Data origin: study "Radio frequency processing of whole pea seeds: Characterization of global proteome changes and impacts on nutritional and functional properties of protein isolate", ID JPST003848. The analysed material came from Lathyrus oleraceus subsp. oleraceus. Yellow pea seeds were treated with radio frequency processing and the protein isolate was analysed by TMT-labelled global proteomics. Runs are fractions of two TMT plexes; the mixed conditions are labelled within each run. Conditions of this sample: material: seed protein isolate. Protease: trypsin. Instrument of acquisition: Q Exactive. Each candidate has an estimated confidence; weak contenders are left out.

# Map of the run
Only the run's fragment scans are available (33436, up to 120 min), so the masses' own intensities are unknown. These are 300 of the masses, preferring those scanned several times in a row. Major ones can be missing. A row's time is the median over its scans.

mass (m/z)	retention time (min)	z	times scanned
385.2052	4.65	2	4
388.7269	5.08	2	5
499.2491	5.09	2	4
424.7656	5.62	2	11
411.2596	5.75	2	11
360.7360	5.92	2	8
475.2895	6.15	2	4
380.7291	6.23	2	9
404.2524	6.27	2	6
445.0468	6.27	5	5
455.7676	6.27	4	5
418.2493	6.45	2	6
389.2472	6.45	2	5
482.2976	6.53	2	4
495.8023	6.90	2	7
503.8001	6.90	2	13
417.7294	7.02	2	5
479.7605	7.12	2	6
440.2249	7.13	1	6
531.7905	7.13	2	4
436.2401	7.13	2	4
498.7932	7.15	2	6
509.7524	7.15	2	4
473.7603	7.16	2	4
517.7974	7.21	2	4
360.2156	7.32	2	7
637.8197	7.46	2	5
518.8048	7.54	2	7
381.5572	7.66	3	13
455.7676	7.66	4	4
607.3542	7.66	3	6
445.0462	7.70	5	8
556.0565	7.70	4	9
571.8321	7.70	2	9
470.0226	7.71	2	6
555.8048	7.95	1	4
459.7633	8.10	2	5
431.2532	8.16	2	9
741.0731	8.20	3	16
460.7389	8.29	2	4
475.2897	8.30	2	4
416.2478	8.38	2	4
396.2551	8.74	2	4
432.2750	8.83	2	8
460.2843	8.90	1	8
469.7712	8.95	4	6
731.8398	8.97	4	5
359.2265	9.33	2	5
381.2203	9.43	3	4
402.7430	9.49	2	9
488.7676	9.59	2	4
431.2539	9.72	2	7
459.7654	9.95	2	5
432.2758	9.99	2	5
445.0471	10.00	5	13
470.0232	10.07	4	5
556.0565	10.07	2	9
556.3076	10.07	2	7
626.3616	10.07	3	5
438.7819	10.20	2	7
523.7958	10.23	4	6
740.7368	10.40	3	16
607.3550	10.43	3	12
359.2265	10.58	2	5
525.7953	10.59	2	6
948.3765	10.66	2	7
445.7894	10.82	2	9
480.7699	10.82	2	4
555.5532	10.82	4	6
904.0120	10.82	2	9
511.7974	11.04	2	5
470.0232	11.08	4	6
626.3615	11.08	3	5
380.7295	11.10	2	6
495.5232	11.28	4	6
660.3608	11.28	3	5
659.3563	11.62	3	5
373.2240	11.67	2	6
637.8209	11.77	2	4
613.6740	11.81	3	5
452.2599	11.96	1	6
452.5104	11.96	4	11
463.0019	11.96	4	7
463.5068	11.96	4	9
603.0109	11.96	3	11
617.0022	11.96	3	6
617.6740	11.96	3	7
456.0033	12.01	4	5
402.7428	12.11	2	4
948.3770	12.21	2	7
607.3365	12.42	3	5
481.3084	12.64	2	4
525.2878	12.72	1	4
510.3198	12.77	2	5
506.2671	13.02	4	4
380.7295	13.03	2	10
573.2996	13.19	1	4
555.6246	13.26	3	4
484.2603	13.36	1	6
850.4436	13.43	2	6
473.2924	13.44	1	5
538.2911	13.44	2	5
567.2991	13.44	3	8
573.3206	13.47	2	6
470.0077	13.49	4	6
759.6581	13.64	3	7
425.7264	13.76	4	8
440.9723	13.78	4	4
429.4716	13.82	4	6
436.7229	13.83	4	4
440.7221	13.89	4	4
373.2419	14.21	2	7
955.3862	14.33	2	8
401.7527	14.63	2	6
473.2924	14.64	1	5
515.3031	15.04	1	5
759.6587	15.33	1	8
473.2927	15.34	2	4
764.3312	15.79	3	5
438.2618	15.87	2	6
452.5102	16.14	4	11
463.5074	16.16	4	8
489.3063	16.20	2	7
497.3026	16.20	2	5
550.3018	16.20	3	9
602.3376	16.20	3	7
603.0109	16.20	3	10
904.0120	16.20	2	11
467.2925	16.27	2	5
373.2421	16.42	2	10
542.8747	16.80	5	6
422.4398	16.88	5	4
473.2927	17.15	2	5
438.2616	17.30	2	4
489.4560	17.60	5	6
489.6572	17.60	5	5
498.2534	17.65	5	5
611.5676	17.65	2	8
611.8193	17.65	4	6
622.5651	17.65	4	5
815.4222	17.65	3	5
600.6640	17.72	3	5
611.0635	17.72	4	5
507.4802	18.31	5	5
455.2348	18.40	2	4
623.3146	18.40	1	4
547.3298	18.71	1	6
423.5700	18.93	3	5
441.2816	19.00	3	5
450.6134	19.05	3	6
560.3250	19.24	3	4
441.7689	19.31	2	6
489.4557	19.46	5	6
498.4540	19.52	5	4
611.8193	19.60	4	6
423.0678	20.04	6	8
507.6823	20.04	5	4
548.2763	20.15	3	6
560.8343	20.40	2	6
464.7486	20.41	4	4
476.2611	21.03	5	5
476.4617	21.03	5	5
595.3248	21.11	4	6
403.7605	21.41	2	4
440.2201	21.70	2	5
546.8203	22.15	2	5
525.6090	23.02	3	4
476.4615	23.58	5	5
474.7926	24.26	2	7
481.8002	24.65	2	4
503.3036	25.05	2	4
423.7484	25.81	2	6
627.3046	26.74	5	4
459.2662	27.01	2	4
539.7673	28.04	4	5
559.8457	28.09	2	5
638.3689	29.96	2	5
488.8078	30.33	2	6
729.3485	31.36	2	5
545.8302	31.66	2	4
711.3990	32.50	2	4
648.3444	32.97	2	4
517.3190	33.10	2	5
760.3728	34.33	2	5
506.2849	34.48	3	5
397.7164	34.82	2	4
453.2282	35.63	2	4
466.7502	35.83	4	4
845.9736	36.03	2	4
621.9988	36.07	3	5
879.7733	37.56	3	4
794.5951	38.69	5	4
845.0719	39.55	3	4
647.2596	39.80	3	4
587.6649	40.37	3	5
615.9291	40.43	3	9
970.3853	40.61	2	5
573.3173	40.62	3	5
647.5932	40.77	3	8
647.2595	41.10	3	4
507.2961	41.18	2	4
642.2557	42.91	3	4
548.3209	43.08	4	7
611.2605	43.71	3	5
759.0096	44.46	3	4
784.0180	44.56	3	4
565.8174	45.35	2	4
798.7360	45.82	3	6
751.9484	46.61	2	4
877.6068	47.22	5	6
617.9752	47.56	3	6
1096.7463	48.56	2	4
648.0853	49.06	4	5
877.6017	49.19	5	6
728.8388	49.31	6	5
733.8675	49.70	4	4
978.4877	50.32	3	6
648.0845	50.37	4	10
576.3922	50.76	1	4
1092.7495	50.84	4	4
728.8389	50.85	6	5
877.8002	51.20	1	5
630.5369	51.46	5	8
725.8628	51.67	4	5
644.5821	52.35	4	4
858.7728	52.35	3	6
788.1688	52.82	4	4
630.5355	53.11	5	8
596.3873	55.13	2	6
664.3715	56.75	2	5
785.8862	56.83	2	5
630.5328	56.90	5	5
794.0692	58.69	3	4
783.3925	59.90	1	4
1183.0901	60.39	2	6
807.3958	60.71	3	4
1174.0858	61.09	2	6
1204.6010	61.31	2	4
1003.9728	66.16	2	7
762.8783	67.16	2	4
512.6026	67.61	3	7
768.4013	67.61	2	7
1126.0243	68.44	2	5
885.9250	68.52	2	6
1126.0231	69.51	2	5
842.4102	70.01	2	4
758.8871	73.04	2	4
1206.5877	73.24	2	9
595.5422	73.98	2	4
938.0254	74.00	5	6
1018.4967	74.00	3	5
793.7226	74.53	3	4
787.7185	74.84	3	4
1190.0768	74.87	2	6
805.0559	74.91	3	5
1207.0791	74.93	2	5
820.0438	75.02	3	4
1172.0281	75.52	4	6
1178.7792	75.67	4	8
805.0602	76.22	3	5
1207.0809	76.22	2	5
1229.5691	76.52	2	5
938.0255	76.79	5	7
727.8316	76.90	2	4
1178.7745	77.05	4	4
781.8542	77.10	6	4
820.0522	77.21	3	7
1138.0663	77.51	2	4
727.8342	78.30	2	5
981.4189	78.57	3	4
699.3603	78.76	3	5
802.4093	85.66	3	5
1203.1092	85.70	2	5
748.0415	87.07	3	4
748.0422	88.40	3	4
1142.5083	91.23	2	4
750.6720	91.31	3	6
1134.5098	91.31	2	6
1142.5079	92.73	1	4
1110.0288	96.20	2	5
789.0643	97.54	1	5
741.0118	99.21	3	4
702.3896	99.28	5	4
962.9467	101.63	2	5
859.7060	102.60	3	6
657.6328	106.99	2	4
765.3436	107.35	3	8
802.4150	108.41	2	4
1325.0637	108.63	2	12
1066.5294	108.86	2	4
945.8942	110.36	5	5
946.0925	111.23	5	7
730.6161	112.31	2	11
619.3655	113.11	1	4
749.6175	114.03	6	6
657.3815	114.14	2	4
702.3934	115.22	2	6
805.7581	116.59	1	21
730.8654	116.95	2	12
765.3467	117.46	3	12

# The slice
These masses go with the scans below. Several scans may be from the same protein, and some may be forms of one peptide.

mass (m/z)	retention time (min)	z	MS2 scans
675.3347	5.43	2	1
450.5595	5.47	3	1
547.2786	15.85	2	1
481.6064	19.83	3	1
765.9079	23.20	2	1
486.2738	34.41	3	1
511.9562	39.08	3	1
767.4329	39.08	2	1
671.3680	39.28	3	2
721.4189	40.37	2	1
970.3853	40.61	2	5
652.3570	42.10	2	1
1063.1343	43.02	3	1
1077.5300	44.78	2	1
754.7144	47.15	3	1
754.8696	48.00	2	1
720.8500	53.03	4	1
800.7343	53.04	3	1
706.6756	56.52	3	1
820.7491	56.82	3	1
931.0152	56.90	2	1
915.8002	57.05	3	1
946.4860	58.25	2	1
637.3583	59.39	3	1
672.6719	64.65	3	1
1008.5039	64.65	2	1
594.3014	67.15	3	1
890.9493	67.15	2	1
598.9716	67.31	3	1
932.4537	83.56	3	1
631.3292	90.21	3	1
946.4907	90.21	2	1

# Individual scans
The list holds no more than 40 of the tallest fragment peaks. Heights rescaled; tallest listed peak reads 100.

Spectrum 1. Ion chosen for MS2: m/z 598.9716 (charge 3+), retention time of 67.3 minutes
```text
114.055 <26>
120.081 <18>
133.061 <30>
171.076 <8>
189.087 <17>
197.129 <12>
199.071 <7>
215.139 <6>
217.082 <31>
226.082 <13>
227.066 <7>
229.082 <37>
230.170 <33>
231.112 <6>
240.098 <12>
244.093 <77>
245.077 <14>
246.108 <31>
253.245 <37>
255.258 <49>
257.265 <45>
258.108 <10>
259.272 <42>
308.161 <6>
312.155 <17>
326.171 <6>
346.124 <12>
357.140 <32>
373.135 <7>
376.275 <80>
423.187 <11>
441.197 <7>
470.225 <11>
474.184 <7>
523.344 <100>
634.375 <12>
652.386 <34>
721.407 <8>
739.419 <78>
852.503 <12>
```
Possible identities:
* (+42.01)-ADQLTDEQISEFK(+229.16) - 99%
Peaks accounted for:
376.275 y1
523.344 y2
652.386 y3
739.419 y4
852.503 y5
114.055 b1
229.082 b2
357.140 b3
470.225 b4
634.375 y3-H2O
721.407 y4-H2O
189.087 internal TD-CO
197.129 internal LT-H2O
199.071 internal TD-H2O
215.139 internal LT
217.082 internal TD
227.066 internal DE-H2O
240.098 internal EQ-H2O
244.093 internal DQ
245.077 internal DE
258.108 internal EQ
346.124 internal TDE
373.135 internal DEQ
474.184 internal TDEQ
120.081 imm. F
230.170 whole tag

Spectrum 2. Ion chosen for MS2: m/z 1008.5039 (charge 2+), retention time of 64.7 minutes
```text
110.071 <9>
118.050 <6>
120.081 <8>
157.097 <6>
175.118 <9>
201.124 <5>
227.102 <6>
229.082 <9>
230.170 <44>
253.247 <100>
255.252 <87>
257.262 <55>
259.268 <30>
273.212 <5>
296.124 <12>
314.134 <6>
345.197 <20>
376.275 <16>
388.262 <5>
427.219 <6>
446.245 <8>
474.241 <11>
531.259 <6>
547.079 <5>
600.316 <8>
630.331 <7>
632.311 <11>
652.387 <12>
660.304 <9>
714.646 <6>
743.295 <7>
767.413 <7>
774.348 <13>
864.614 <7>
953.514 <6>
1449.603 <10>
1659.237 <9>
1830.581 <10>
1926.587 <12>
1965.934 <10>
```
Possible identities:
* (+229.16)-DEGENSFLQDFEK(+229.16) - 99%
Peaks accounted for:
376.275 y1
652.387 y3
767.413 y4
345.197 b1
474.241 b2
531.259 b3
660.304 b4
774.348 b5
446.245 a2
632.311 a4
120.081 imm. F
230.170 whole tag

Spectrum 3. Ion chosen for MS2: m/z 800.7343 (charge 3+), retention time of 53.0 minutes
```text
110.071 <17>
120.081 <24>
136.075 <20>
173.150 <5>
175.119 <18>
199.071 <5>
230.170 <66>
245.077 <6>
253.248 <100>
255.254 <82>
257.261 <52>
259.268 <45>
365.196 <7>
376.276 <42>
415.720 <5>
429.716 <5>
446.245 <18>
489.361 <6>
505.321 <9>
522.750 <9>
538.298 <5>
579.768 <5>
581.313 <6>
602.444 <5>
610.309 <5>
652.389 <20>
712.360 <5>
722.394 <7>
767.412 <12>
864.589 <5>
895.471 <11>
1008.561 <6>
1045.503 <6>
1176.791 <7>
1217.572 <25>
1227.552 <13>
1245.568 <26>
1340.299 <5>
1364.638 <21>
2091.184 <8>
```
Relative to scan 2, the neutral mass is about 384.19 Da heavier. Shared peaks include that scan's y1, y3 and y4.
Possible identities:
* (+229.16)-NNRDEGENSFLQDFEK(+229.16) - 99%
Peaks accounted for:
376.276 y1
505.321 y2
652.389 y3
767.412 y4
895.471 y5
1008.561 y6
365.196 b4++
429.716 b5++
522.750 b7++
579.768 b8++
1245.568 b9
712.360 b4-NH3
1227.552 b9-H2O
1217.572 a9
120.081 imm. F
230.170 whole tag

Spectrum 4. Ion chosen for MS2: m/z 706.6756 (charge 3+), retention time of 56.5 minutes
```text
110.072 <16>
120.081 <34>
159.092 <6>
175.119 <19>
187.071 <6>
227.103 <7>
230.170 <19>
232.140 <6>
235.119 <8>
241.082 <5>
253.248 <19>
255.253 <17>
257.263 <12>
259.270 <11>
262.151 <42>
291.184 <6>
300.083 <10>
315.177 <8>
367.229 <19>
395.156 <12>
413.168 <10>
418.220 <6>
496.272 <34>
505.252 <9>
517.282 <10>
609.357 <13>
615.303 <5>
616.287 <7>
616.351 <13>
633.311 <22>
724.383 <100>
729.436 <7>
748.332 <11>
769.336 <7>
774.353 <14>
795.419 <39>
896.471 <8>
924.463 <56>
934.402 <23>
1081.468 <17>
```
Possible identities:
* (+229.16)-HEIDAELFGEDQSWGR - 99%
Peaks accounted for:
175.119 y1
232.140 y2
418.220 y3
505.252 y4
633.311 y5
748.332 y6
934.402 y8
1081.468 y9
367.229 b1
496.272 b2
609.357 b3
724.383 b4
795.419 b5
924.463 b6
615.303 y5-H2O
616.287 y5-NH3
896.471 a6
187.071 internal DA
110.072 imm. H
120.081 imm. F
159.092 imm. W
230.170 whole tag

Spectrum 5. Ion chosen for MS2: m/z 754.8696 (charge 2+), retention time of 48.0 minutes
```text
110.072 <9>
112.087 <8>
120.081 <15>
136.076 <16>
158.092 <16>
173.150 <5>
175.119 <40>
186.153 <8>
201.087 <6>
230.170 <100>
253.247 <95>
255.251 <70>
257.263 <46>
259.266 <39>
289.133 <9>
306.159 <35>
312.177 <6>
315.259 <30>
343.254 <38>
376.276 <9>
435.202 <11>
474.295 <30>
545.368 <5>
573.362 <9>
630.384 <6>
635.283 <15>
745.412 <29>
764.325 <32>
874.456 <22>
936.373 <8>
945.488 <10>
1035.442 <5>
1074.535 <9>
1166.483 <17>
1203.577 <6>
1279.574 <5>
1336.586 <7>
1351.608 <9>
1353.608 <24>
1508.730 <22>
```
Possible identities:
* (+229.16)-IMVGDEAEEMR - 99%
Peaks accounted for:
175.119 y1
306.159 y2
435.202 y3
635.283 y5
764.325 y6
936.373 y8
1035.442 y9
1166.483 y10
343.254 b1
474.295 b2
573.362 b3
630.384 b4
745.412 b5
874.456 b6
945.488 b7
1074.535 b8
1203.577 b9
158.092 y1-NH3
289.133 y2-NH3
315.259 a1
545.368 a3
1508.730 precursor
201.087 internal EA
112.087 imm. R-NH3
230.170 whole tag

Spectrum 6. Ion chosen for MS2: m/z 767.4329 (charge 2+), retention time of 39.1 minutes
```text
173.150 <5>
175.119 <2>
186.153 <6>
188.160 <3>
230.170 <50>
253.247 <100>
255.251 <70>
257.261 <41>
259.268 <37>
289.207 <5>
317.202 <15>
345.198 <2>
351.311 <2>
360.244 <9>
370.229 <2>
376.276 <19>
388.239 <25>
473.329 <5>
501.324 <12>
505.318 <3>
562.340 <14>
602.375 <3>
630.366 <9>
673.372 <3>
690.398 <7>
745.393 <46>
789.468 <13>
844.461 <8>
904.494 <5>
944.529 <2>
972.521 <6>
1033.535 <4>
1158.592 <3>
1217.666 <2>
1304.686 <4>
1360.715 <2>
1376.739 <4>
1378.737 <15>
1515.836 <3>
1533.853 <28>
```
Possible identities:
* (+229.16)-SAIEDVQGEK(+229.16) - 99%
Peaks accounted for:
376.276 y1
505.318 y2
562.340 y3
690.398 y4
789.468 y5
904.494 y6
1033.535 y7
1217.666 y9
317.202 b1
388.239 b2
501.324 b3
630.366 b4
745.393 b5
844.461 b6
972.521 b7
1158.592 b9
673.372 y4-NH3
370.229 b2-H2O
289.207 a1
360.244 a2
473.329 a3
602.375 a4
944.529 a7
1533.853 precursor
230.170 whole tag

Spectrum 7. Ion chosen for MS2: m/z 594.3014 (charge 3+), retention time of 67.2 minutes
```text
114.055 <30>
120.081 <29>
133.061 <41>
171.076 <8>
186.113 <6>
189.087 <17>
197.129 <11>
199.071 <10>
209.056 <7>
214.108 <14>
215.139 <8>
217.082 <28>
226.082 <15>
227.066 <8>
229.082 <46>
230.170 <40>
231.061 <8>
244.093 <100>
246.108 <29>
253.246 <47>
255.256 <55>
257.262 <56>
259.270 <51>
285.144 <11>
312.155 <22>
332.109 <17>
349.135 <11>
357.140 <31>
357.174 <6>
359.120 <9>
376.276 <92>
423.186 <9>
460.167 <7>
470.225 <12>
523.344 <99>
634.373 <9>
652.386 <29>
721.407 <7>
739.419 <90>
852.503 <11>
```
Possible identities:
* (+42.01)-ADQLTDDQISEFK(+229.16) - 99%
Peaks accounted for:
376.276 y1
523.344 y2
652.386 y3
739.419 y4
852.503 y5
114.055 b1
229.082 b2
357.140 b3
470.225 b4
634.373 y3-H2O
721.407 y4-H2O
189.087 internal TD-CO
197.129 internal LT-H2O
199.071 internal TD-H2O
215.139 internal LT
217.082 internal TD
231.061 internal DD
244.093 internal DQ
332.109 internal TDD
359.120 internal DDQ
460.167 internal TDDQ
120.081 imm. F
230.170 whole tag

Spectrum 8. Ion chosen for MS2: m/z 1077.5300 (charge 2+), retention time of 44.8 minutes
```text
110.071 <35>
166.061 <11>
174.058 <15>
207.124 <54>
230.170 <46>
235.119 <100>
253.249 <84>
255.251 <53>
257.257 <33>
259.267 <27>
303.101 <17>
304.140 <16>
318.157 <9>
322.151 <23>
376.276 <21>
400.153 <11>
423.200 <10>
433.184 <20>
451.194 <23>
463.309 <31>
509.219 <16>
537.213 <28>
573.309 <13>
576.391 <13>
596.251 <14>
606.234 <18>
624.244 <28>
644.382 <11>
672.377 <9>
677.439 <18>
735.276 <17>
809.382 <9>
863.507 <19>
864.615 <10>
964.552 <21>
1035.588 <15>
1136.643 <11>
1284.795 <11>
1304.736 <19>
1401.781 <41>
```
Possible identities:
* (+42.01)-MEPHSEPPATATGETISK(+229.16) - 99%
Peaks accounted for:
376.276 y1
463.309 y2
576.391 y3
677.439 y4
863.507 y6
964.552 y7
1035.588 y8
1136.643 y9
1304.736 y11
1401.781 y12
174.058 b1
303.101 b2
400.153 b3
537.213 b4
624.244 b5
606.234 b5-H2O
735.276 b6-H2O
509.219 a4
596.251 a5
304.140 internal PHS-H2O
322.151 internal PHS
451.194 internal EPHS
110.071 imm. H
230.170 whole tag

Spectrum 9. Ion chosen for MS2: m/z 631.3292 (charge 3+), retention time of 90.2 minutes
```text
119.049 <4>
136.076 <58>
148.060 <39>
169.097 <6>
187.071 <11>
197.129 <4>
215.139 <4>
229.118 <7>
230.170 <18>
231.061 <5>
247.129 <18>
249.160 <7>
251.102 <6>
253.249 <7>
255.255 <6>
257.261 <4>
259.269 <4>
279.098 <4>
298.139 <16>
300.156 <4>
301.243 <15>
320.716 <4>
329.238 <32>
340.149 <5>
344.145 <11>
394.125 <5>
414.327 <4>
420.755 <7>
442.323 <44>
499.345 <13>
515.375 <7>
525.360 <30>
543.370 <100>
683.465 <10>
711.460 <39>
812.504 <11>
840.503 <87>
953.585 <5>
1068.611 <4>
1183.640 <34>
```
Possible identities:
* (+229.16)-VLTPAEIDDYLGEVE - 99%
Peaks accounted for:
148.060 y1
247.129 y2
329.238 b1
442.323 b2
543.370 b3
711.460 b5
840.503 b6
953.585 b7
1068.611 b8
1183.640 b9
229.118 y2-H2O
525.360 b3-H2O
301.243 a1
414.327 a2
515.375 a3
683.465 a5
812.504 a6
169.097 internal PA
187.071 internal GE
197.129 internal LT-H2O
215.139 internal LT
231.061 internal DD
251.102 internal DY-CO
279.098 internal DY
298.139 internal PAE
300.156 internal LGE
344.145 internal IDD
394.125 internal DDY
136.076 imm. Y
230.170 whole tag

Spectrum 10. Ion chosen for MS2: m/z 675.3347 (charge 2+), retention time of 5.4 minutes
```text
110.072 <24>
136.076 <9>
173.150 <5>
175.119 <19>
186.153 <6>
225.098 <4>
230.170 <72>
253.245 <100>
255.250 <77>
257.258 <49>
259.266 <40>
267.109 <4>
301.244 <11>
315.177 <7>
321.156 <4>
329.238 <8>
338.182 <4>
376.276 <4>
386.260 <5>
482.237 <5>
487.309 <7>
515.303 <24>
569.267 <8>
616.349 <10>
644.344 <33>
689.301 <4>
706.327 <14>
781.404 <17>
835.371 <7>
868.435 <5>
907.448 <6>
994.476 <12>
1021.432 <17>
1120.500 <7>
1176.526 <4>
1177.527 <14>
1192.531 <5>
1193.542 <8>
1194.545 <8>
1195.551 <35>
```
Possible identities:
* (+229.16)-VGEEHSGSYR - 99%
Peaks accounted for:
175.119 y1
338.182 y2
482.237 y4
569.267 y5
706.327 y6
835.371 y7
1021.432 y9
329.238 b1
386.260 b2
515.303 b3
644.344 b4
781.404 b5
868.435 b6
321.156 y2-NH3
689.301 y6-NH3
907.448 b7-H2O
994.476 b8-H2O
301.244 a1
487.309 a3
616.349 a4
110.072 imm. H
136.076 imm. Y
230.170 whole tag

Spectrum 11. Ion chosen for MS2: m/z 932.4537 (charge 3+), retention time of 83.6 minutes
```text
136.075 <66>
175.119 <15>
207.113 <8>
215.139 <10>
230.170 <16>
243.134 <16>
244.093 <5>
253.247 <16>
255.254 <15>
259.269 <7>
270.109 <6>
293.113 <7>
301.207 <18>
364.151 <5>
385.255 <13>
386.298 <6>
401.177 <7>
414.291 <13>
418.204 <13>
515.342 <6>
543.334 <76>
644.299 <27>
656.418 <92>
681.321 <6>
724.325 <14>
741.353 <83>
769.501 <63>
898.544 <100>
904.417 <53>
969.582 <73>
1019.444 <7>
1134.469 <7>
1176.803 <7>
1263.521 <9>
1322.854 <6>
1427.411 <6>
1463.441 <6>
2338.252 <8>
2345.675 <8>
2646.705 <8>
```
Possible identities:
* (+229.16)-AIEILEAYEGTLEDDYPPENER - 99%
Peaks accounted for:
175.119 y1
418.204 y3
644.299 y5
741.353 y6
904.417 y7
1019.444 y8
1134.469 y9
1263.521 y10
301.207 b1
414.291 b2
543.334 b3
656.418 b4
769.501 b5
898.544 b6
969.582 b7
401.177 y3-NH3
724.325 y6-NH3
386.298 a2
515.342 a3
215.139 internal TL
243.134 internal IE
244.093 internal EN
293.113 internal YE
364.151 internal EAY
136.075 imm. Y
230.170 whole tag

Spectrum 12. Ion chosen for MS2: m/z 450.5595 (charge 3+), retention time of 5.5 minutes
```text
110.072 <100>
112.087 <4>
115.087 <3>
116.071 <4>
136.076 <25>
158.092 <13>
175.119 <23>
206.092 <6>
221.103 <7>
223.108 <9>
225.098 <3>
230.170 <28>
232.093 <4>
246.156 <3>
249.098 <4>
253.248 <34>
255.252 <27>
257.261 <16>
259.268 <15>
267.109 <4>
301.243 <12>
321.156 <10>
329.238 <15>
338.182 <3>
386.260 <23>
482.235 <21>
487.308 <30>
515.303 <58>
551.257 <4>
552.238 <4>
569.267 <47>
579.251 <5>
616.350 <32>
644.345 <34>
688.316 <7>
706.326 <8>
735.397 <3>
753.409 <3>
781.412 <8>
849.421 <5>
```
The same neutral mass as scan 10, at another charge and at about the same time. Recurring here: that scan's b2, b3, b4, y1, y2, y4, y5 and y6.
Possible identities:
* (+229.16)-VGEEHSGSYR - 99%
Peaks accounted for:
175.119 y1
338.182 y2
482.235 y4
569.267 y5
706.326 y6
329.238 b1
386.260 b2
515.303 b3
644.345 b4
158.092 y1-NH3
321.156 y2-NH3
551.257 y5-H2O
552.238 y5-NH3
688.316 y6-H2O
301.243 a1
487.308 a3
616.350 a4
225.098 internal HS
232.093 internal SGS
249.098 internal EH-H2O
267.109 internal EH
110.072 imm. H
112.087 imm. R-NH3
136.076 imm. Y
230.170 whole tag

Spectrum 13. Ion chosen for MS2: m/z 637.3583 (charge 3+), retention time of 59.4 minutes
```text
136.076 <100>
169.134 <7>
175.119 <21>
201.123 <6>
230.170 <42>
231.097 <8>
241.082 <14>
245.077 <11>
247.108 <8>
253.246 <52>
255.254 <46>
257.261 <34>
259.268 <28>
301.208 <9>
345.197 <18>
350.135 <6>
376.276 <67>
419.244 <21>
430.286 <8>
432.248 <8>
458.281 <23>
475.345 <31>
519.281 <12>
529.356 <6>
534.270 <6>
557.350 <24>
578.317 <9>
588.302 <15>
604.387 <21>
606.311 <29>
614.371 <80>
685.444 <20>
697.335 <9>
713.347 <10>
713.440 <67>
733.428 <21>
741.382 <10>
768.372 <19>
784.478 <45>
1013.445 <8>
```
Possible identities:
* (+229.16)-DLVGVAYTEEEVK(+229.16) - 99%
Peaks accounted for:
376.276 y1
475.345 y2
604.387 y3
733.428 y4
345.197 b1
458.281 b2
557.350 b3
614.371 b4
713.440 b5
784.478 b6
430.286 a2
529.356 a3
685.444 a5
231.097 internal TE
136.076 imm. Y
230.170 whole tag

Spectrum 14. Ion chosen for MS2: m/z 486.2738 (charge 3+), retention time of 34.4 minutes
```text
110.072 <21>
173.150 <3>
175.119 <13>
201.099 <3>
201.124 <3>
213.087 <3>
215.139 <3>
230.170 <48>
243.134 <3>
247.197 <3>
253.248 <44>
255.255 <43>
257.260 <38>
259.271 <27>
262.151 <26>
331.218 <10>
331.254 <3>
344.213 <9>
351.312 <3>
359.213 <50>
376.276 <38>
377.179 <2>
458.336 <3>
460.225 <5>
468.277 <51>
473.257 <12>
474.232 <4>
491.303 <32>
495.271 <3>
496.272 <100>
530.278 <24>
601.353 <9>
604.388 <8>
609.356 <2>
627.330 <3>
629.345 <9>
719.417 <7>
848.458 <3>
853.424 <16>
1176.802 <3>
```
Possible identities:
* (+229.16)-EHIEDIDK(+229.16) - 99%
Peaks accounted for:
376.276 y1
491.303 y2
604.388 y3
719.417 y4
848.458 y5
359.213 b1
496.272 b2
609.356 b3
853.424 b5
331.218 a1
468.277 a2
215.139 internal IE-CO
243.134 internal IE
110.072 imm. H
230.170 whole tag

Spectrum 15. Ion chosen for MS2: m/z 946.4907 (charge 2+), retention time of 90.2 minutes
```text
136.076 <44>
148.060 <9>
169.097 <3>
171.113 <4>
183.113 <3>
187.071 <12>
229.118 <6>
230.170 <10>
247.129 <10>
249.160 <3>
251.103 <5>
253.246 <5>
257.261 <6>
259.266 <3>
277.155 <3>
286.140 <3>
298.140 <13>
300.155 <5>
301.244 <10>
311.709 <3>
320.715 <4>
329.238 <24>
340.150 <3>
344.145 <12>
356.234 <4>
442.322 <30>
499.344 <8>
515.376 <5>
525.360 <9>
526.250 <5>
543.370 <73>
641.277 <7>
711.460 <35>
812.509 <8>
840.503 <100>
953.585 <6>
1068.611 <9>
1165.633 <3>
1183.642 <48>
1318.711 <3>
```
The same neutral mass as scan 9, in a different charge state and at about the same time. Shared peaks include that scan's b3, b5, b6, b7, b8, b9, y1 and y2.
Possible identities:
* (+229.16)-VLTPAEIDDYLGEVE - 99%
Peaks accounted for:
148.060 y1
247.129 y2
329.238 b1
442.322 b2
543.370 b3
711.460 b5
840.503 b6
953.585 b7
1068.611 b8
1183.642 b9
229.118 y2-H2O
525.360 b3-H2O
1165.633 b9-H2O
301.244 a1
515.376 a3
812.509 a6
169.097 internal PA
171.113 internal LG
187.071 internal GE
249.160 internal YL-CO
277.155 internal YL
286.140 internal GEV
298.140 internal PAE
300.155 internal LGE
344.145 internal IDD
526.250 internal PAEID
641.277 internal PAEIDD
136.076 imm. Y
230.170 whole tag

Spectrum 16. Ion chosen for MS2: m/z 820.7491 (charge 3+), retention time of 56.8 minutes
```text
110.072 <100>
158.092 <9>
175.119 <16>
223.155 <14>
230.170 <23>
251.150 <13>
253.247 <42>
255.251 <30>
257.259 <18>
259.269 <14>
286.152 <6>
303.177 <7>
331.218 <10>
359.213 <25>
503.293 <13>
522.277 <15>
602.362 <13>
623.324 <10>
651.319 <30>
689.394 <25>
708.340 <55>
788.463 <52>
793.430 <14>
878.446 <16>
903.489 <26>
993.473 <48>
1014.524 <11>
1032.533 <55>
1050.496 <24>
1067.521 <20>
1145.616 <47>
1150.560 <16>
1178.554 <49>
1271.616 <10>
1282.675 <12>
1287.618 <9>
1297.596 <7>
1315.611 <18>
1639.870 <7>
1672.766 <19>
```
Possible identities:
* (+229.16)-EYEGLGDGQHLEDVSVSLAGR - 99%
Peaks accounted for:
175.119 y1
303.177 y3
503.293 y5
602.362 y6
689.394 y7
788.463 y8
903.489 y9
1032.533 y10
1145.616 y11
1282.675 y12
359.213 b1
522.277 b2
651.319 b3
708.340 b4
878.446 b6
993.473 b7
1050.496 b8
1178.554 b9
1315.611 b10
1672.766 b13
158.092 y1-NH3
286.152 y3-NH3
1014.524 y10-H2O
1297.596 b10-H2O
331.218 a1
623.324 a3
1150.560 a9
1287.618 a10
223.155 internal HL-CO
251.150 internal HL
110.072 imm. H
230.170 whole tag

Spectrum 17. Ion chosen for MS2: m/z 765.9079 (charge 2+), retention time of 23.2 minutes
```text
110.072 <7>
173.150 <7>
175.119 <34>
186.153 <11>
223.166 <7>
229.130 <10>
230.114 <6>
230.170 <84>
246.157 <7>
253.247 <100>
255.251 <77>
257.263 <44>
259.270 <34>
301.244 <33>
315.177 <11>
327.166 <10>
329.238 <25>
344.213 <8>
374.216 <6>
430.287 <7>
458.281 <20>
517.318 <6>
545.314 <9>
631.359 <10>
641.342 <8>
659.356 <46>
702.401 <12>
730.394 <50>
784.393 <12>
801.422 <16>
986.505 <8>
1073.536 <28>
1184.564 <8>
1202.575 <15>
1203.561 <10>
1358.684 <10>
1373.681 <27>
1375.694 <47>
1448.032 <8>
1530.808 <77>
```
Possible identities:
* (+229.16)-VESNAPTQTQAR - 99%
Peaks accounted for:
175.119 y1
246.157 y2
374.216 y3
801.422 y7
986.505 y9
1073.536 y10
1202.575 y11
329.238 b1
458.281 b2
545.314 b3
659.356 b4
730.394 b5
229.130 y2-NH3
784.393 y7-NH3
1184.564 y11-H2O
641.342 b4-H2O
301.244 a1
430.287 a2
517.318 a3
631.359 a4
702.401 a5
1530.808 precursor
327.166 internal PTQ
230.170 whole tag

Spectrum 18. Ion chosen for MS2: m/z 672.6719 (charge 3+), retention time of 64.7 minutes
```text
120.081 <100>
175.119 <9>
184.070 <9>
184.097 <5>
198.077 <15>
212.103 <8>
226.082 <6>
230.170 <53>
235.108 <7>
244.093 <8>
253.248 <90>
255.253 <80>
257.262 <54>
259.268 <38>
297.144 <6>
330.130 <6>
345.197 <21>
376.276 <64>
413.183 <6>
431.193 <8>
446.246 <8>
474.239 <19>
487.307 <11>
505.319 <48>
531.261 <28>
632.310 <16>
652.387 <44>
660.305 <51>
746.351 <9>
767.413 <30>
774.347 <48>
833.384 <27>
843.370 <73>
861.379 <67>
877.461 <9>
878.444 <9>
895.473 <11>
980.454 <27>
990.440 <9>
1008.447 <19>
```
The same neutral mass as scan 2, at another charge and at about the same time. Shared peaks include that scan's b1, b2, b3, b4, b5, y1, y3 and y4.
Possible identities:
* (+229.16)-DEGENSFLQDFEK(+229.16) - 99%
Peaks accounted for:
376.276 y1
505.319 y2
652.387 y3
767.413 y4
895.473 y5
345.197 b1
474.239 b2
531.261 b3
660.305 b4
774.347 b5
861.379 b6
1008.447 b7
487.307 y2-H2O
877.461 y5-H2O
878.444 y5-NH3
843.370 b6-H2O
990.440 b7-H2O
446.246 a2
632.310 a4
746.351 a5
833.384 a6
980.454 a7
226.082 internal EN-H2O
235.108 internal SF
244.093 internal EN
120.081 imm. F
230.170 whole tag

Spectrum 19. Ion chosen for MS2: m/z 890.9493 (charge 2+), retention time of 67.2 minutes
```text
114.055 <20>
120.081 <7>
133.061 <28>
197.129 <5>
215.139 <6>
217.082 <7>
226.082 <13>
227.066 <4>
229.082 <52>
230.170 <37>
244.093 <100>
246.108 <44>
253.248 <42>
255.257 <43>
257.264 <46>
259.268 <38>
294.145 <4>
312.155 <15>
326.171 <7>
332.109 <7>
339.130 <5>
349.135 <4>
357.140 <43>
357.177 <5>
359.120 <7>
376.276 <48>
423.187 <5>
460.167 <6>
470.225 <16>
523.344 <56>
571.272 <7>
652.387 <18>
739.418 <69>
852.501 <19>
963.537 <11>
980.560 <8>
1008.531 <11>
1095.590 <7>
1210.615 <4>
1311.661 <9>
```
The same neutral mass as scan 7, at another charge and at about the same time. Recurring here: scan 7's b2, b3, b4, y1, y2, y3, y4 and y5.
Possible identities:
* (+42.01)-ADQLTDDQISEFK(+229.16) - 99%
Peaks accounted for:
376.276 y1
523.344 y2
652.387 y3
739.418 y4
852.501 y5
980.560 y6
1095.590 y7
1210.615 y8
1311.661 y9
114.055 b1
229.082 b2
357.140 b3
470.225 b4
571.272 b5
963.537 y6-NH3
339.130 b3-H2O
197.129 internal LT-H2O
215.139 internal LT
217.082 internal TD
244.093 internal DQ
332.109 internal TDD
357.177 internal DQL
359.120 internal DDQ
460.167 internal TDDQ
120.081 imm. F
230.170 whole tag

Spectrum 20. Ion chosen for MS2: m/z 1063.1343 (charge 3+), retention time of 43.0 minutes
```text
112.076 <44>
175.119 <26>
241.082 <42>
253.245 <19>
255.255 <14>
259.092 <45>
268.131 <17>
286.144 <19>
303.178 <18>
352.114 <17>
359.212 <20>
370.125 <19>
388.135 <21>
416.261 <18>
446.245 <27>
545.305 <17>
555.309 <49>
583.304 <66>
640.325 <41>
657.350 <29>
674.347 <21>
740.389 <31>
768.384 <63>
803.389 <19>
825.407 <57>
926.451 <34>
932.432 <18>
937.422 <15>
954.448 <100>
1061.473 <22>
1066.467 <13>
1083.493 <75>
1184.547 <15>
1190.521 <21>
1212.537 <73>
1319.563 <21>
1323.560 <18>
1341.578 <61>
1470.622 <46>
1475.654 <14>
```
Possible identities:
* (+229.16)-ESHGQGEEEEELEK(+100.02)EEEEEEGIQR - 85%
* something else - 15%
Peaks accounted for:
175.119 y1
303.178 y2
416.261 y3
1475.654 y11
359.212 b1
446.245 b2
583.304 b3
640.325 b4
768.384 b5
825.407 b6
954.448 b7
1083.493 b8
1212.537 b9
1341.578 b10
1470.622 b11
937.422 b7-NH3
1066.467 b8-NH3
1323.560 b10-H2O
555.309 a3
740.389 a5
926.451 a7
241.082 internal EE-H2O
259.092 internal EE
370.125 internal EEE-H2O
388.135 internal EEE

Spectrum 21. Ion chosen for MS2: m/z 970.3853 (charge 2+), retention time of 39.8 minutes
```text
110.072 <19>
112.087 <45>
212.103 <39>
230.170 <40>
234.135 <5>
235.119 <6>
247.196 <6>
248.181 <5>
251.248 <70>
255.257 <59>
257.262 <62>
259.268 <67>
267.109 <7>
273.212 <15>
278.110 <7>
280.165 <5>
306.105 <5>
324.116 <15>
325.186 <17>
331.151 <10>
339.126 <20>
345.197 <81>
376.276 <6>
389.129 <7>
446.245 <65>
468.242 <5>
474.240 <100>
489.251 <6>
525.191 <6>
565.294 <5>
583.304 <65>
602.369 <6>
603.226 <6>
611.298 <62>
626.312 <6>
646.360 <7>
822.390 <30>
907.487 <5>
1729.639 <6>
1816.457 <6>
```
Possible identities: no peptide assigned

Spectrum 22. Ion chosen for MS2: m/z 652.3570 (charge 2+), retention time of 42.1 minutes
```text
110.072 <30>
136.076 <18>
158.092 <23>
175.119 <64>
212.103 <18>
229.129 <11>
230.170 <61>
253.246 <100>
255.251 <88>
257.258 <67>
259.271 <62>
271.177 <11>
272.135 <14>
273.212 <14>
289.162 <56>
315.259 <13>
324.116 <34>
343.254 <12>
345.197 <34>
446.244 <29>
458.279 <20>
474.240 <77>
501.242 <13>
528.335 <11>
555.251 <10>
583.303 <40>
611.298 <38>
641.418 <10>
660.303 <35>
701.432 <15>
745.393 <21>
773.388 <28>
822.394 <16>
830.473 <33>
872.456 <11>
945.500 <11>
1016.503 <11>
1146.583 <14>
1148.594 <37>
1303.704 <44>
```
Possible identities:
* (+229.16)-EDEGLVSGIR - 99%
Peaks accounted for:
175.119 y1
701.432 y7
830.473 y8
945.500 y9
474.240 b2
660.303 b4
773.388 b5
872.456 b6
1016.503 b8
158.092 y1-NH3
271.177 y2-NH3
446.244 a2
745.393 a5
1303.704 precursor
230.170 whole tag

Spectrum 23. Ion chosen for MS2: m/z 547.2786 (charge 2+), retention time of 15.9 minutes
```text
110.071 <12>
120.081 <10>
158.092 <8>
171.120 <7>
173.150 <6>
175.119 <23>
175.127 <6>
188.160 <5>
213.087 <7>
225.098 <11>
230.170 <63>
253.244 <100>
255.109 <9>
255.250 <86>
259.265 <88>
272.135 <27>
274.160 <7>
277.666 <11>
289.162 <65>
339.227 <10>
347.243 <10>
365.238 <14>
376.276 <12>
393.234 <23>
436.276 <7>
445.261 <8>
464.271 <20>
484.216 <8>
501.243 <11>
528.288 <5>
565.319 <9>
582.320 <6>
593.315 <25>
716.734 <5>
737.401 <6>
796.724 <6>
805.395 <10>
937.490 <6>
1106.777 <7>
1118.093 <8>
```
Possible identities:
* (+229.16)-YAEPDNR - 75%
* something else - 25%
Peaks accounted for:
175.119 y1
289.162 y2
501.243 y4
393.234 b1
464.271 b2
593.315 b3
805.395 b5
158.092 y1-NH3
272.135 y2-NH3
484.216 y4-NH3
365.238 a1
436.276 a2
565.319 a3
230.170 whole tag

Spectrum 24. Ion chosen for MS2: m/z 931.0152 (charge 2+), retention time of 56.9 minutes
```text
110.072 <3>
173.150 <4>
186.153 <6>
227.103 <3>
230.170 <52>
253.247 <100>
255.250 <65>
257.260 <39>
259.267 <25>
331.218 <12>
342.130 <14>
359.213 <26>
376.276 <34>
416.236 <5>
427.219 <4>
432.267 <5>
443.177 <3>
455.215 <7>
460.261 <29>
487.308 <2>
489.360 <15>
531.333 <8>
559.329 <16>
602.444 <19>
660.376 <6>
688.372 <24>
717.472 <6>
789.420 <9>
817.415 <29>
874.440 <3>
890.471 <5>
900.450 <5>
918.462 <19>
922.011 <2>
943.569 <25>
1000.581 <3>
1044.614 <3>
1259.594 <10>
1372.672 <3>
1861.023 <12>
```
Possible identities:
* (+229.16)-ETVEETPEDILK(+229.16) - 99%
Peaks accounted for:
376.276 y1
489.360 y2
602.444 y3
717.472 y4
943.569 y6
1044.614 y7
359.213 b1
460.261 b2
559.329 b3
688.372 b4
817.415 b5
918.462 b6
1259.594 b9
1372.672 b10
900.450 b6-H2O
331.218 a1
432.267 a2
531.333 a3
660.376 a4
789.420 a5
890.471 a6
922.011 precursor-H2O++
1861.023 precursor
227.103 internal PE
342.130 internal PED
443.177 internal TPED
455.215 internal PEDI
230.170 whole tag

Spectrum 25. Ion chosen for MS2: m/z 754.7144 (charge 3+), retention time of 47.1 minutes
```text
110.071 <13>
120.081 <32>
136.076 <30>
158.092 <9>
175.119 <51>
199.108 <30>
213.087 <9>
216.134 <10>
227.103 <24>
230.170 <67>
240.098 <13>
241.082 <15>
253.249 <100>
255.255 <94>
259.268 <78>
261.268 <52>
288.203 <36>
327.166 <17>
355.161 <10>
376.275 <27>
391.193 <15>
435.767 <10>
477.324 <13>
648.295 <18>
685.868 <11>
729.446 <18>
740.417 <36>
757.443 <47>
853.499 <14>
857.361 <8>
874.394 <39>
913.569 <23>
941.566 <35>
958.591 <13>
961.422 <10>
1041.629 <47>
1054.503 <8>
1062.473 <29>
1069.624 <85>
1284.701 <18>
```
Possible identities:
* (+229.16)-LREELAQMTSPEQESER - 99%
Peaks accounted for:
175.119 y1
391.193 y3
648.295 y5
874.394 y7
961.422 y8
1062.473 y9
757.443 b4
435.767 b5++
941.566 b6
1069.624 b7
158.092 y1-NH3
857.361 y7-NH3
740.417 b4-NH3
853.499 b5-NH3
1284.701 b9-NH3
685.868 b10-H2O++
729.446 a4
913.569 a6
1041.629 a7
355.161 internal PEQ
230.170 whole tag

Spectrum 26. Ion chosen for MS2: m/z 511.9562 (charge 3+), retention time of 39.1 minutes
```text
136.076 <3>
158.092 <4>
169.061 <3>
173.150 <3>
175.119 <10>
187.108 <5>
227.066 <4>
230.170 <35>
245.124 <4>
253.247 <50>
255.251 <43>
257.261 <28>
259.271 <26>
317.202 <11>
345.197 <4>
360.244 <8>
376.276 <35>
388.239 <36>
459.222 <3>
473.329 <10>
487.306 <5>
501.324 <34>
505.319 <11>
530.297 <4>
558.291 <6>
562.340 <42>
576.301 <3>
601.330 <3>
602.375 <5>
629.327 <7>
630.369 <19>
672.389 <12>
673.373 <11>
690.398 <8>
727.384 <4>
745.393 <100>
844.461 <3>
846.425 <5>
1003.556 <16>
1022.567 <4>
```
The same neutral mass as scan 6, in a different charge state and at about the same time. Recurring here: scan 6's b3, b4, b5, b6, y1, y2, y3 and y4.
Possible identities:
* (+229.16)-SAIEDVQGEK(+229.16) - 99%
Peaks accounted for:
376.276 y1
505.319 y2
562.340 y3
690.398 y4
317.202 b1
388.239 b2
501.324 b3
630.369 b4
745.393 b5
844.461 b6
487.306 y2-H2O
672.389 y4-H2O
673.373 y4-NH3
727.384 b5-H2O
360.244 a2
473.329 a3
602.375 a4
230.170 whole tag

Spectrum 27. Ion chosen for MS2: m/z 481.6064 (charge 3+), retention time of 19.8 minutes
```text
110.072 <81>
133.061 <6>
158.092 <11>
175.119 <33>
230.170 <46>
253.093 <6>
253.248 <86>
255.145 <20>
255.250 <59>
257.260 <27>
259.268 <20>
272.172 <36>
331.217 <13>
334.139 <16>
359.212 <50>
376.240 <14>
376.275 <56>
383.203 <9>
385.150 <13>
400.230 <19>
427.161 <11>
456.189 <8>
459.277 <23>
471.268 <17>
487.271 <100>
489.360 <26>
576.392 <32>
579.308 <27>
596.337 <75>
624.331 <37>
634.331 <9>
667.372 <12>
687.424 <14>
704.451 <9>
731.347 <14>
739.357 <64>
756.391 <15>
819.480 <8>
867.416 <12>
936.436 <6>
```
Possible identities:
* (+229.16)-EQHDQSLK(+229.16) - 99%
Peaks accounted for:
376.275 y1
489.360 y2
576.392 y3
704.451 y4
819.480 y5
359.212 b1
487.271 b2
624.331 b3
739.357 b4
867.416 b5
687.424 y4-NH3
936.436 b6-H2O
331.217 a1
459.277 a2
596.337 a3
253.093 internal HD
110.072 imm. H
230.170 whole tag

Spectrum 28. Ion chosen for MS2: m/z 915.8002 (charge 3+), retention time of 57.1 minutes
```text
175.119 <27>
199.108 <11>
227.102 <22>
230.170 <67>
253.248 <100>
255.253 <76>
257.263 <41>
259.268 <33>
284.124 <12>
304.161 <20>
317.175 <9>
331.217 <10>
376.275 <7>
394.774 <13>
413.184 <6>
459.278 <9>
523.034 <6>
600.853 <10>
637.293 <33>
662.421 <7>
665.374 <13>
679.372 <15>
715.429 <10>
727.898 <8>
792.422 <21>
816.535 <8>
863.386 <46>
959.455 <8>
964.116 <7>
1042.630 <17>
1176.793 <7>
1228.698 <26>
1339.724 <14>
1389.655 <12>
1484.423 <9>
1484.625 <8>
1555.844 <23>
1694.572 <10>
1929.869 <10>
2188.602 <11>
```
Possible identities:
* (+229.16)-TQK(+229.16)PEGEEPEWLPEGFEER - 99%
Peaks accounted for:
175.119 y1
304.161 y2
637.293 y5
863.386 y7
1929.869 y16
331.217 b1
459.278 b2
816.535 b3
1042.630 b5
1228.698 b7
679.372 b8++
727.898 b9++
792.422 b10++
959.455 y8-NH3
1339.724 b8-H2O
284.124 internal PEG
413.184 internal PEW
230.170 whole tag

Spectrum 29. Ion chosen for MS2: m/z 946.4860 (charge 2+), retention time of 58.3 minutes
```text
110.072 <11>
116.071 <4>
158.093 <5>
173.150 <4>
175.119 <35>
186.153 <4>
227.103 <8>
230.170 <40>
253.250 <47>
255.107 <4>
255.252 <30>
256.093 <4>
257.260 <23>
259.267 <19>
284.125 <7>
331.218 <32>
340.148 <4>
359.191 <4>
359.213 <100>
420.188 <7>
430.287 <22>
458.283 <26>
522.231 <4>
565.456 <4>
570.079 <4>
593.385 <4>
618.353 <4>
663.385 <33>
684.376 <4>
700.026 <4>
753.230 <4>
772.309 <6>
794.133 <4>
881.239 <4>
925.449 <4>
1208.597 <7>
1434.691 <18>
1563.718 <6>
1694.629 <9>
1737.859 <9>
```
Possible identities:
* (+229.16)-EVPEGSQSADLLFDR - 80%
* something else - 20%
Peaks accounted for:
175.119 y1
663.385 y5
1208.597 y11
1434.691 y13
359.213 b1
458.283 b2
684.376 b4
158.093 y1-NH3
420.188 y3-NH3
331.218 a1
430.287 a2
227.103 internal PE
284.125 internal PEG
230.170 whole tag

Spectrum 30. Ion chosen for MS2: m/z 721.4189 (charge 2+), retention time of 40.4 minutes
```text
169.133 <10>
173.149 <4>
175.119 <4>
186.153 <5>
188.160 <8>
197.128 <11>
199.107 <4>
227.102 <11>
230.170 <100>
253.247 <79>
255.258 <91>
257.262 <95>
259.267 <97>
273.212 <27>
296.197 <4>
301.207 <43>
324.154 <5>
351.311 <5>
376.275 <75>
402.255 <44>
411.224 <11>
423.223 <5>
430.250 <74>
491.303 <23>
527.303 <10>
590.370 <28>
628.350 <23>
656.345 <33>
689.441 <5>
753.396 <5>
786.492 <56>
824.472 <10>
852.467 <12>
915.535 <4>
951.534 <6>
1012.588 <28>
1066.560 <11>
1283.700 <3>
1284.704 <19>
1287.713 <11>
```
Possible identities:
* (+229.16)-AEPEPVVDK(+229.16) - 99%
Peaks accounted for:
376.275 y1
491.303 y2
590.370 y3
689.441 y4
786.492 y5
915.535 y6
1012.588 y7
301.207 b1
430.250 b2
527.303 b3
656.345 b4
753.396 b5
852.467 b6
951.534 b7
1066.560 b8
273.212 a1
402.255 a2
628.350 a4
824.472 a6
169.133 internal PV-CO
197.128 internal PV
199.107 internal EP-CO
227.102 internal EP
296.197 internal PVV
324.154 internal PEP
411.224 internal PVVD
423.223 internal PEPV
230.170 whole tag

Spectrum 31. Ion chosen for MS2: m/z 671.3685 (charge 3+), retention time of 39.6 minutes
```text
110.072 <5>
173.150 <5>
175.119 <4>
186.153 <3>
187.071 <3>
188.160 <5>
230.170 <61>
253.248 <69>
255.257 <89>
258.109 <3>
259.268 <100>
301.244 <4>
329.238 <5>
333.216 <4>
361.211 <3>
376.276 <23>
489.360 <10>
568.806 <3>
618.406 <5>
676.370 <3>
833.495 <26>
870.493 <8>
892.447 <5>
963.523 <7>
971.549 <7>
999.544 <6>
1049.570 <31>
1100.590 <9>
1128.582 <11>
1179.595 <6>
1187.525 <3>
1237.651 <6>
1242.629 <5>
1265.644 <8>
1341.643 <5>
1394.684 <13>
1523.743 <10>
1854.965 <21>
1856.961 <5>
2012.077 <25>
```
Possible identities:
* (+229.16)-MK(+229.16)DTDSEEELK(+229.16) - 99%
Peaks accounted for:
376.276 y1
489.360 y2
618.406 y3
963.523 y6
1179.595 y8
361.211 b1
833.495 b3
1049.570 b5
568.806 b6++
1265.644 b7
1394.684 b8
1523.743 b9
333.216 a1
1237.651 a7
2012.077 precursor
230.170 whole tag

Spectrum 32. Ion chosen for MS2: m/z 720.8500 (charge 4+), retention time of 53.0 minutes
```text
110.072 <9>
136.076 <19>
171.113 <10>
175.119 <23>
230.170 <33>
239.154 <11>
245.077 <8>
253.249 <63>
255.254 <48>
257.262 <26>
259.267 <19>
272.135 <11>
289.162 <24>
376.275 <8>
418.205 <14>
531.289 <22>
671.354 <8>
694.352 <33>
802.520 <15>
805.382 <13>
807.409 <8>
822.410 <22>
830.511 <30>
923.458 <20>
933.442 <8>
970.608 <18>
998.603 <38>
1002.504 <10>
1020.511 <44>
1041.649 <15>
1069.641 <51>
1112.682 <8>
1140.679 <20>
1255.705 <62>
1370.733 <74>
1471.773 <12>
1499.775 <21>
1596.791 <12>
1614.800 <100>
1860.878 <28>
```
Possible identities:
* (+229.16)-ENK(+229.16)PAAADDEDMDPTQYLENR - 99%
Peaks accounted for:
175.119 y1
289.162 y2
418.205 y3
531.289 y4
694.352 y5
822.410 y6
923.458 y7
1020.511 y8
830.511 b3
998.603 b5
1069.641 b6
1140.679 b7
1255.705 b8
1370.733 b9
1499.775 b10
1614.800 b11
1860.878 b13
272.135 y2-NH3
805.382 y6-NH3
1002.504 y8-H2O
1596.791 b11-H2O
802.520 a3
970.608 a5
1041.649 a6
1112.682 a7
1471.773 a10
245.077 internal DE
136.076 imm. Y
230.170 whole tag

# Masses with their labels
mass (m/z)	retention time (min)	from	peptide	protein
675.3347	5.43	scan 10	(+229.16)-VGEEHSGSYR	DUF7733 domain-containing protein (A0A9D5AA18)
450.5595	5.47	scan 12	(+229.16)-VGEEHSGSYR	DUF7733 domain-containing protein (A0A9D5AA18)
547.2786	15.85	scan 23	(+229.16)-YAEPDNR (uncertain)	Eukaryotic translation initiation factor isoform 4G-1 (A0A9D4X4U4), if the peptide is right
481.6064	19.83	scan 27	(+229.16)-EQHDQSLK(+229.16)	DUF7733 domain-containing protein (A0A9D5AA18)
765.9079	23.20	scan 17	(+229.16)-VESNAPTQTQAR	Eukaryotic translation initiation factor isoform 4G-1 (A0A9D4X4U4)
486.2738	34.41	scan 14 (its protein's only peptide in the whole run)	(+229.16)-EHIEDIDK(+229.16)	Transcriptional coactivator p15 (PC4) C-terminal domain-containing protein (A0A9D4WMC2) (rests on one peptide)
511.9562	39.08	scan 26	(+229.16)-SAIEDVQGEK(+229.16)	oligopeptidase A (A0A9D5BCB2)
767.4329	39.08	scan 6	(+229.16)-SAIEDVQGEK(+229.16)	oligopeptidase A (A0A9D5BCB2)
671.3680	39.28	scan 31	(+229.16)-MK(+229.16)DTDSEEELK(+229.16)	Calmodulin (Q6LCY3)
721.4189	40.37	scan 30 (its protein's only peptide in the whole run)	(+229.16)-AEPEPVVDK(+229.16)	Uncharacterized protein (A0A9D5ADD6) (rests on one peptide)
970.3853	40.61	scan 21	unknown	-
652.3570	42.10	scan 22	(+229.16)-EDEGLVSGIR	oligopeptidase A (A0A9D5BCB2)
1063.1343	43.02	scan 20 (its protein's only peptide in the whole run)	(+229.16)-ESHGQGEEEEELEK(+100.02)EEEEEEGIQR	legS (rests on one peptide)
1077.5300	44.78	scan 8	(+42.01)-MEPHSEPPATATGETISK(+229.16)	Lysine--tRNA ligase (A0A9D5GYN3)
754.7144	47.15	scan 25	(+229.16)-LREELAQMTSPEQESER	Eukaryotic translation initiation factor isoform 4G-1 (A0A9D4X4U4)
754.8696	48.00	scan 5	(+229.16)-IMVGDEAEEMR	Glycosyltransferase (A0A9D4ZWD0)
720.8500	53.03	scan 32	(+229.16)-ENK(+229.16)PAAADDEDMDPTQYLENR	Lysine--tRNA ligase (A0A9D5GYN3)
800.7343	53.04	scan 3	(+229.16)-NNRDEGENSFLQDFEK(+229.16)	Soyasapogenol B glucuronide galactosyltransferase (A0A9D4Y1Q5)
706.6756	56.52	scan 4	(+229.16)-HEIDAELFGEDQSWGR	Eukaryotic translation initiation factor isoform 4G-1 (A0A9D4X4U4)
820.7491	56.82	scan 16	(+229.16)-EYEGLGDGQHLEDVSVSLAGR	Lysine--tRNA ligase (A0A9D5GYN3)
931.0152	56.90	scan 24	(+229.16)-ETVEETPEDILK(+229.16)	Eukaryotic translation initiation factor isoform 4G-1 (A0A9D4X4U4)
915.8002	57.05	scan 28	(+229.16)-TQK(+229.16)PEGEEPEWLPEGFEER	Glycosyltransferase (A0A9D4ZWD0)
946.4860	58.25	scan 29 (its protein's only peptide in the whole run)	(+229.16)-EVPEGSQSADLLFDR (uncertain)	accD, if the peptide is right (rests on one peptide)
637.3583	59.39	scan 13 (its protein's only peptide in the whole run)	(+229.16)-DLVGVAYTEEEVK(+229.16)	Cytochrome c domain-containing protein (A0A9D5GVW0) (rests on one peptide)
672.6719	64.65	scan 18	(+229.16)-DEGENSFLQDFEK(+229.16)	Soyasapogenol B glucuronide galactosyltransferase (A0A9D4Y1Q5)
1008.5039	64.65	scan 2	(+229.16)-DEGENSFLQDFEK(+229.16)	Soyasapogenol B glucuronide galactosyltransferase (A0A9D4Y1Q5)
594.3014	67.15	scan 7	(+42.01)-ADQLTDDQISEFK(+229.16)	Calmodulin (Q6LCY3)
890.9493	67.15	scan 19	(+42.01)-ADQLTDDQISEFK(+229.16)	Calmodulin (Q6LCY3)
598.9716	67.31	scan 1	(+42.01)-ADQLTDEQISEFK(+229.16)	a variant or close relative of Calmodulin (Q6LCY3)
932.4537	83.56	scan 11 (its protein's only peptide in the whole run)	(+229.16)-AIEILEAYEGTLEDDYPPENER	Uncharacterized protein (A0A9D5AP37) (rests on one peptide)
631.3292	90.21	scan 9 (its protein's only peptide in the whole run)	(+229.16)-VLTPAEIDDYLGEVE	Proteasome subunit alpha type (A0A9D4YJD4) (rests on one peptide)
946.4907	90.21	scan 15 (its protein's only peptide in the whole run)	(+229.16)-VLTPAEIDDYLGEVE	Proteasome subunit alpha type (A0A9D4YJD4) (rests on one peptide)

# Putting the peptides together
- Scans 1, 7, 19 and 31: 3 peptides of Calmodulin (KIW84_012260, Q6LCY3) or of its close relatives.
- Scans 2, 3 and 18: 2 peptides of Soyasapogenol B glucuronide galactosyltransferase (KIW84_034061, A0A9D4Y1Q5). These scans cover residues 326-341 of its 500 residues.
- Scans 4, 17, 24 and 25: 4 peptides of Eukaryotic translation initiation factor isoform 4G-1 (KIW84_040287, A0A9D4X4U4). These scans cover residues 84-95, 98-125 and 300-316 of its 772 residues. Scan 23 may belong here too.
- Scans 5 and 28: 2 peptides of Glycosyltransferase (KIW84_073258, A0A9D4ZWD0). These scans cover residues 318-336 and 435-445 of its 481 residues.
- Scans 6, 22 and 26: 2 peptides of oligopeptidase A (KIW84_023900, A0A9D5BCB2). These scans cover residues 177-186 and 583-592 of its 787 residues.
- Scans 8, 16 and 32: 3 peptides of Lysine--tRNA ligase (KIW84_014071, A0A9D5GYN3). These scans cover residues 1-18, 53-73 and 104-124 of its 595 residues.
- Scans 10, 12 and 27: 2 peptides of DUF7733 domain-containing protein (KIW84_065345, A0A9D5AA18). These scans cover residues 25-32 and 199-208 of its 251 residues.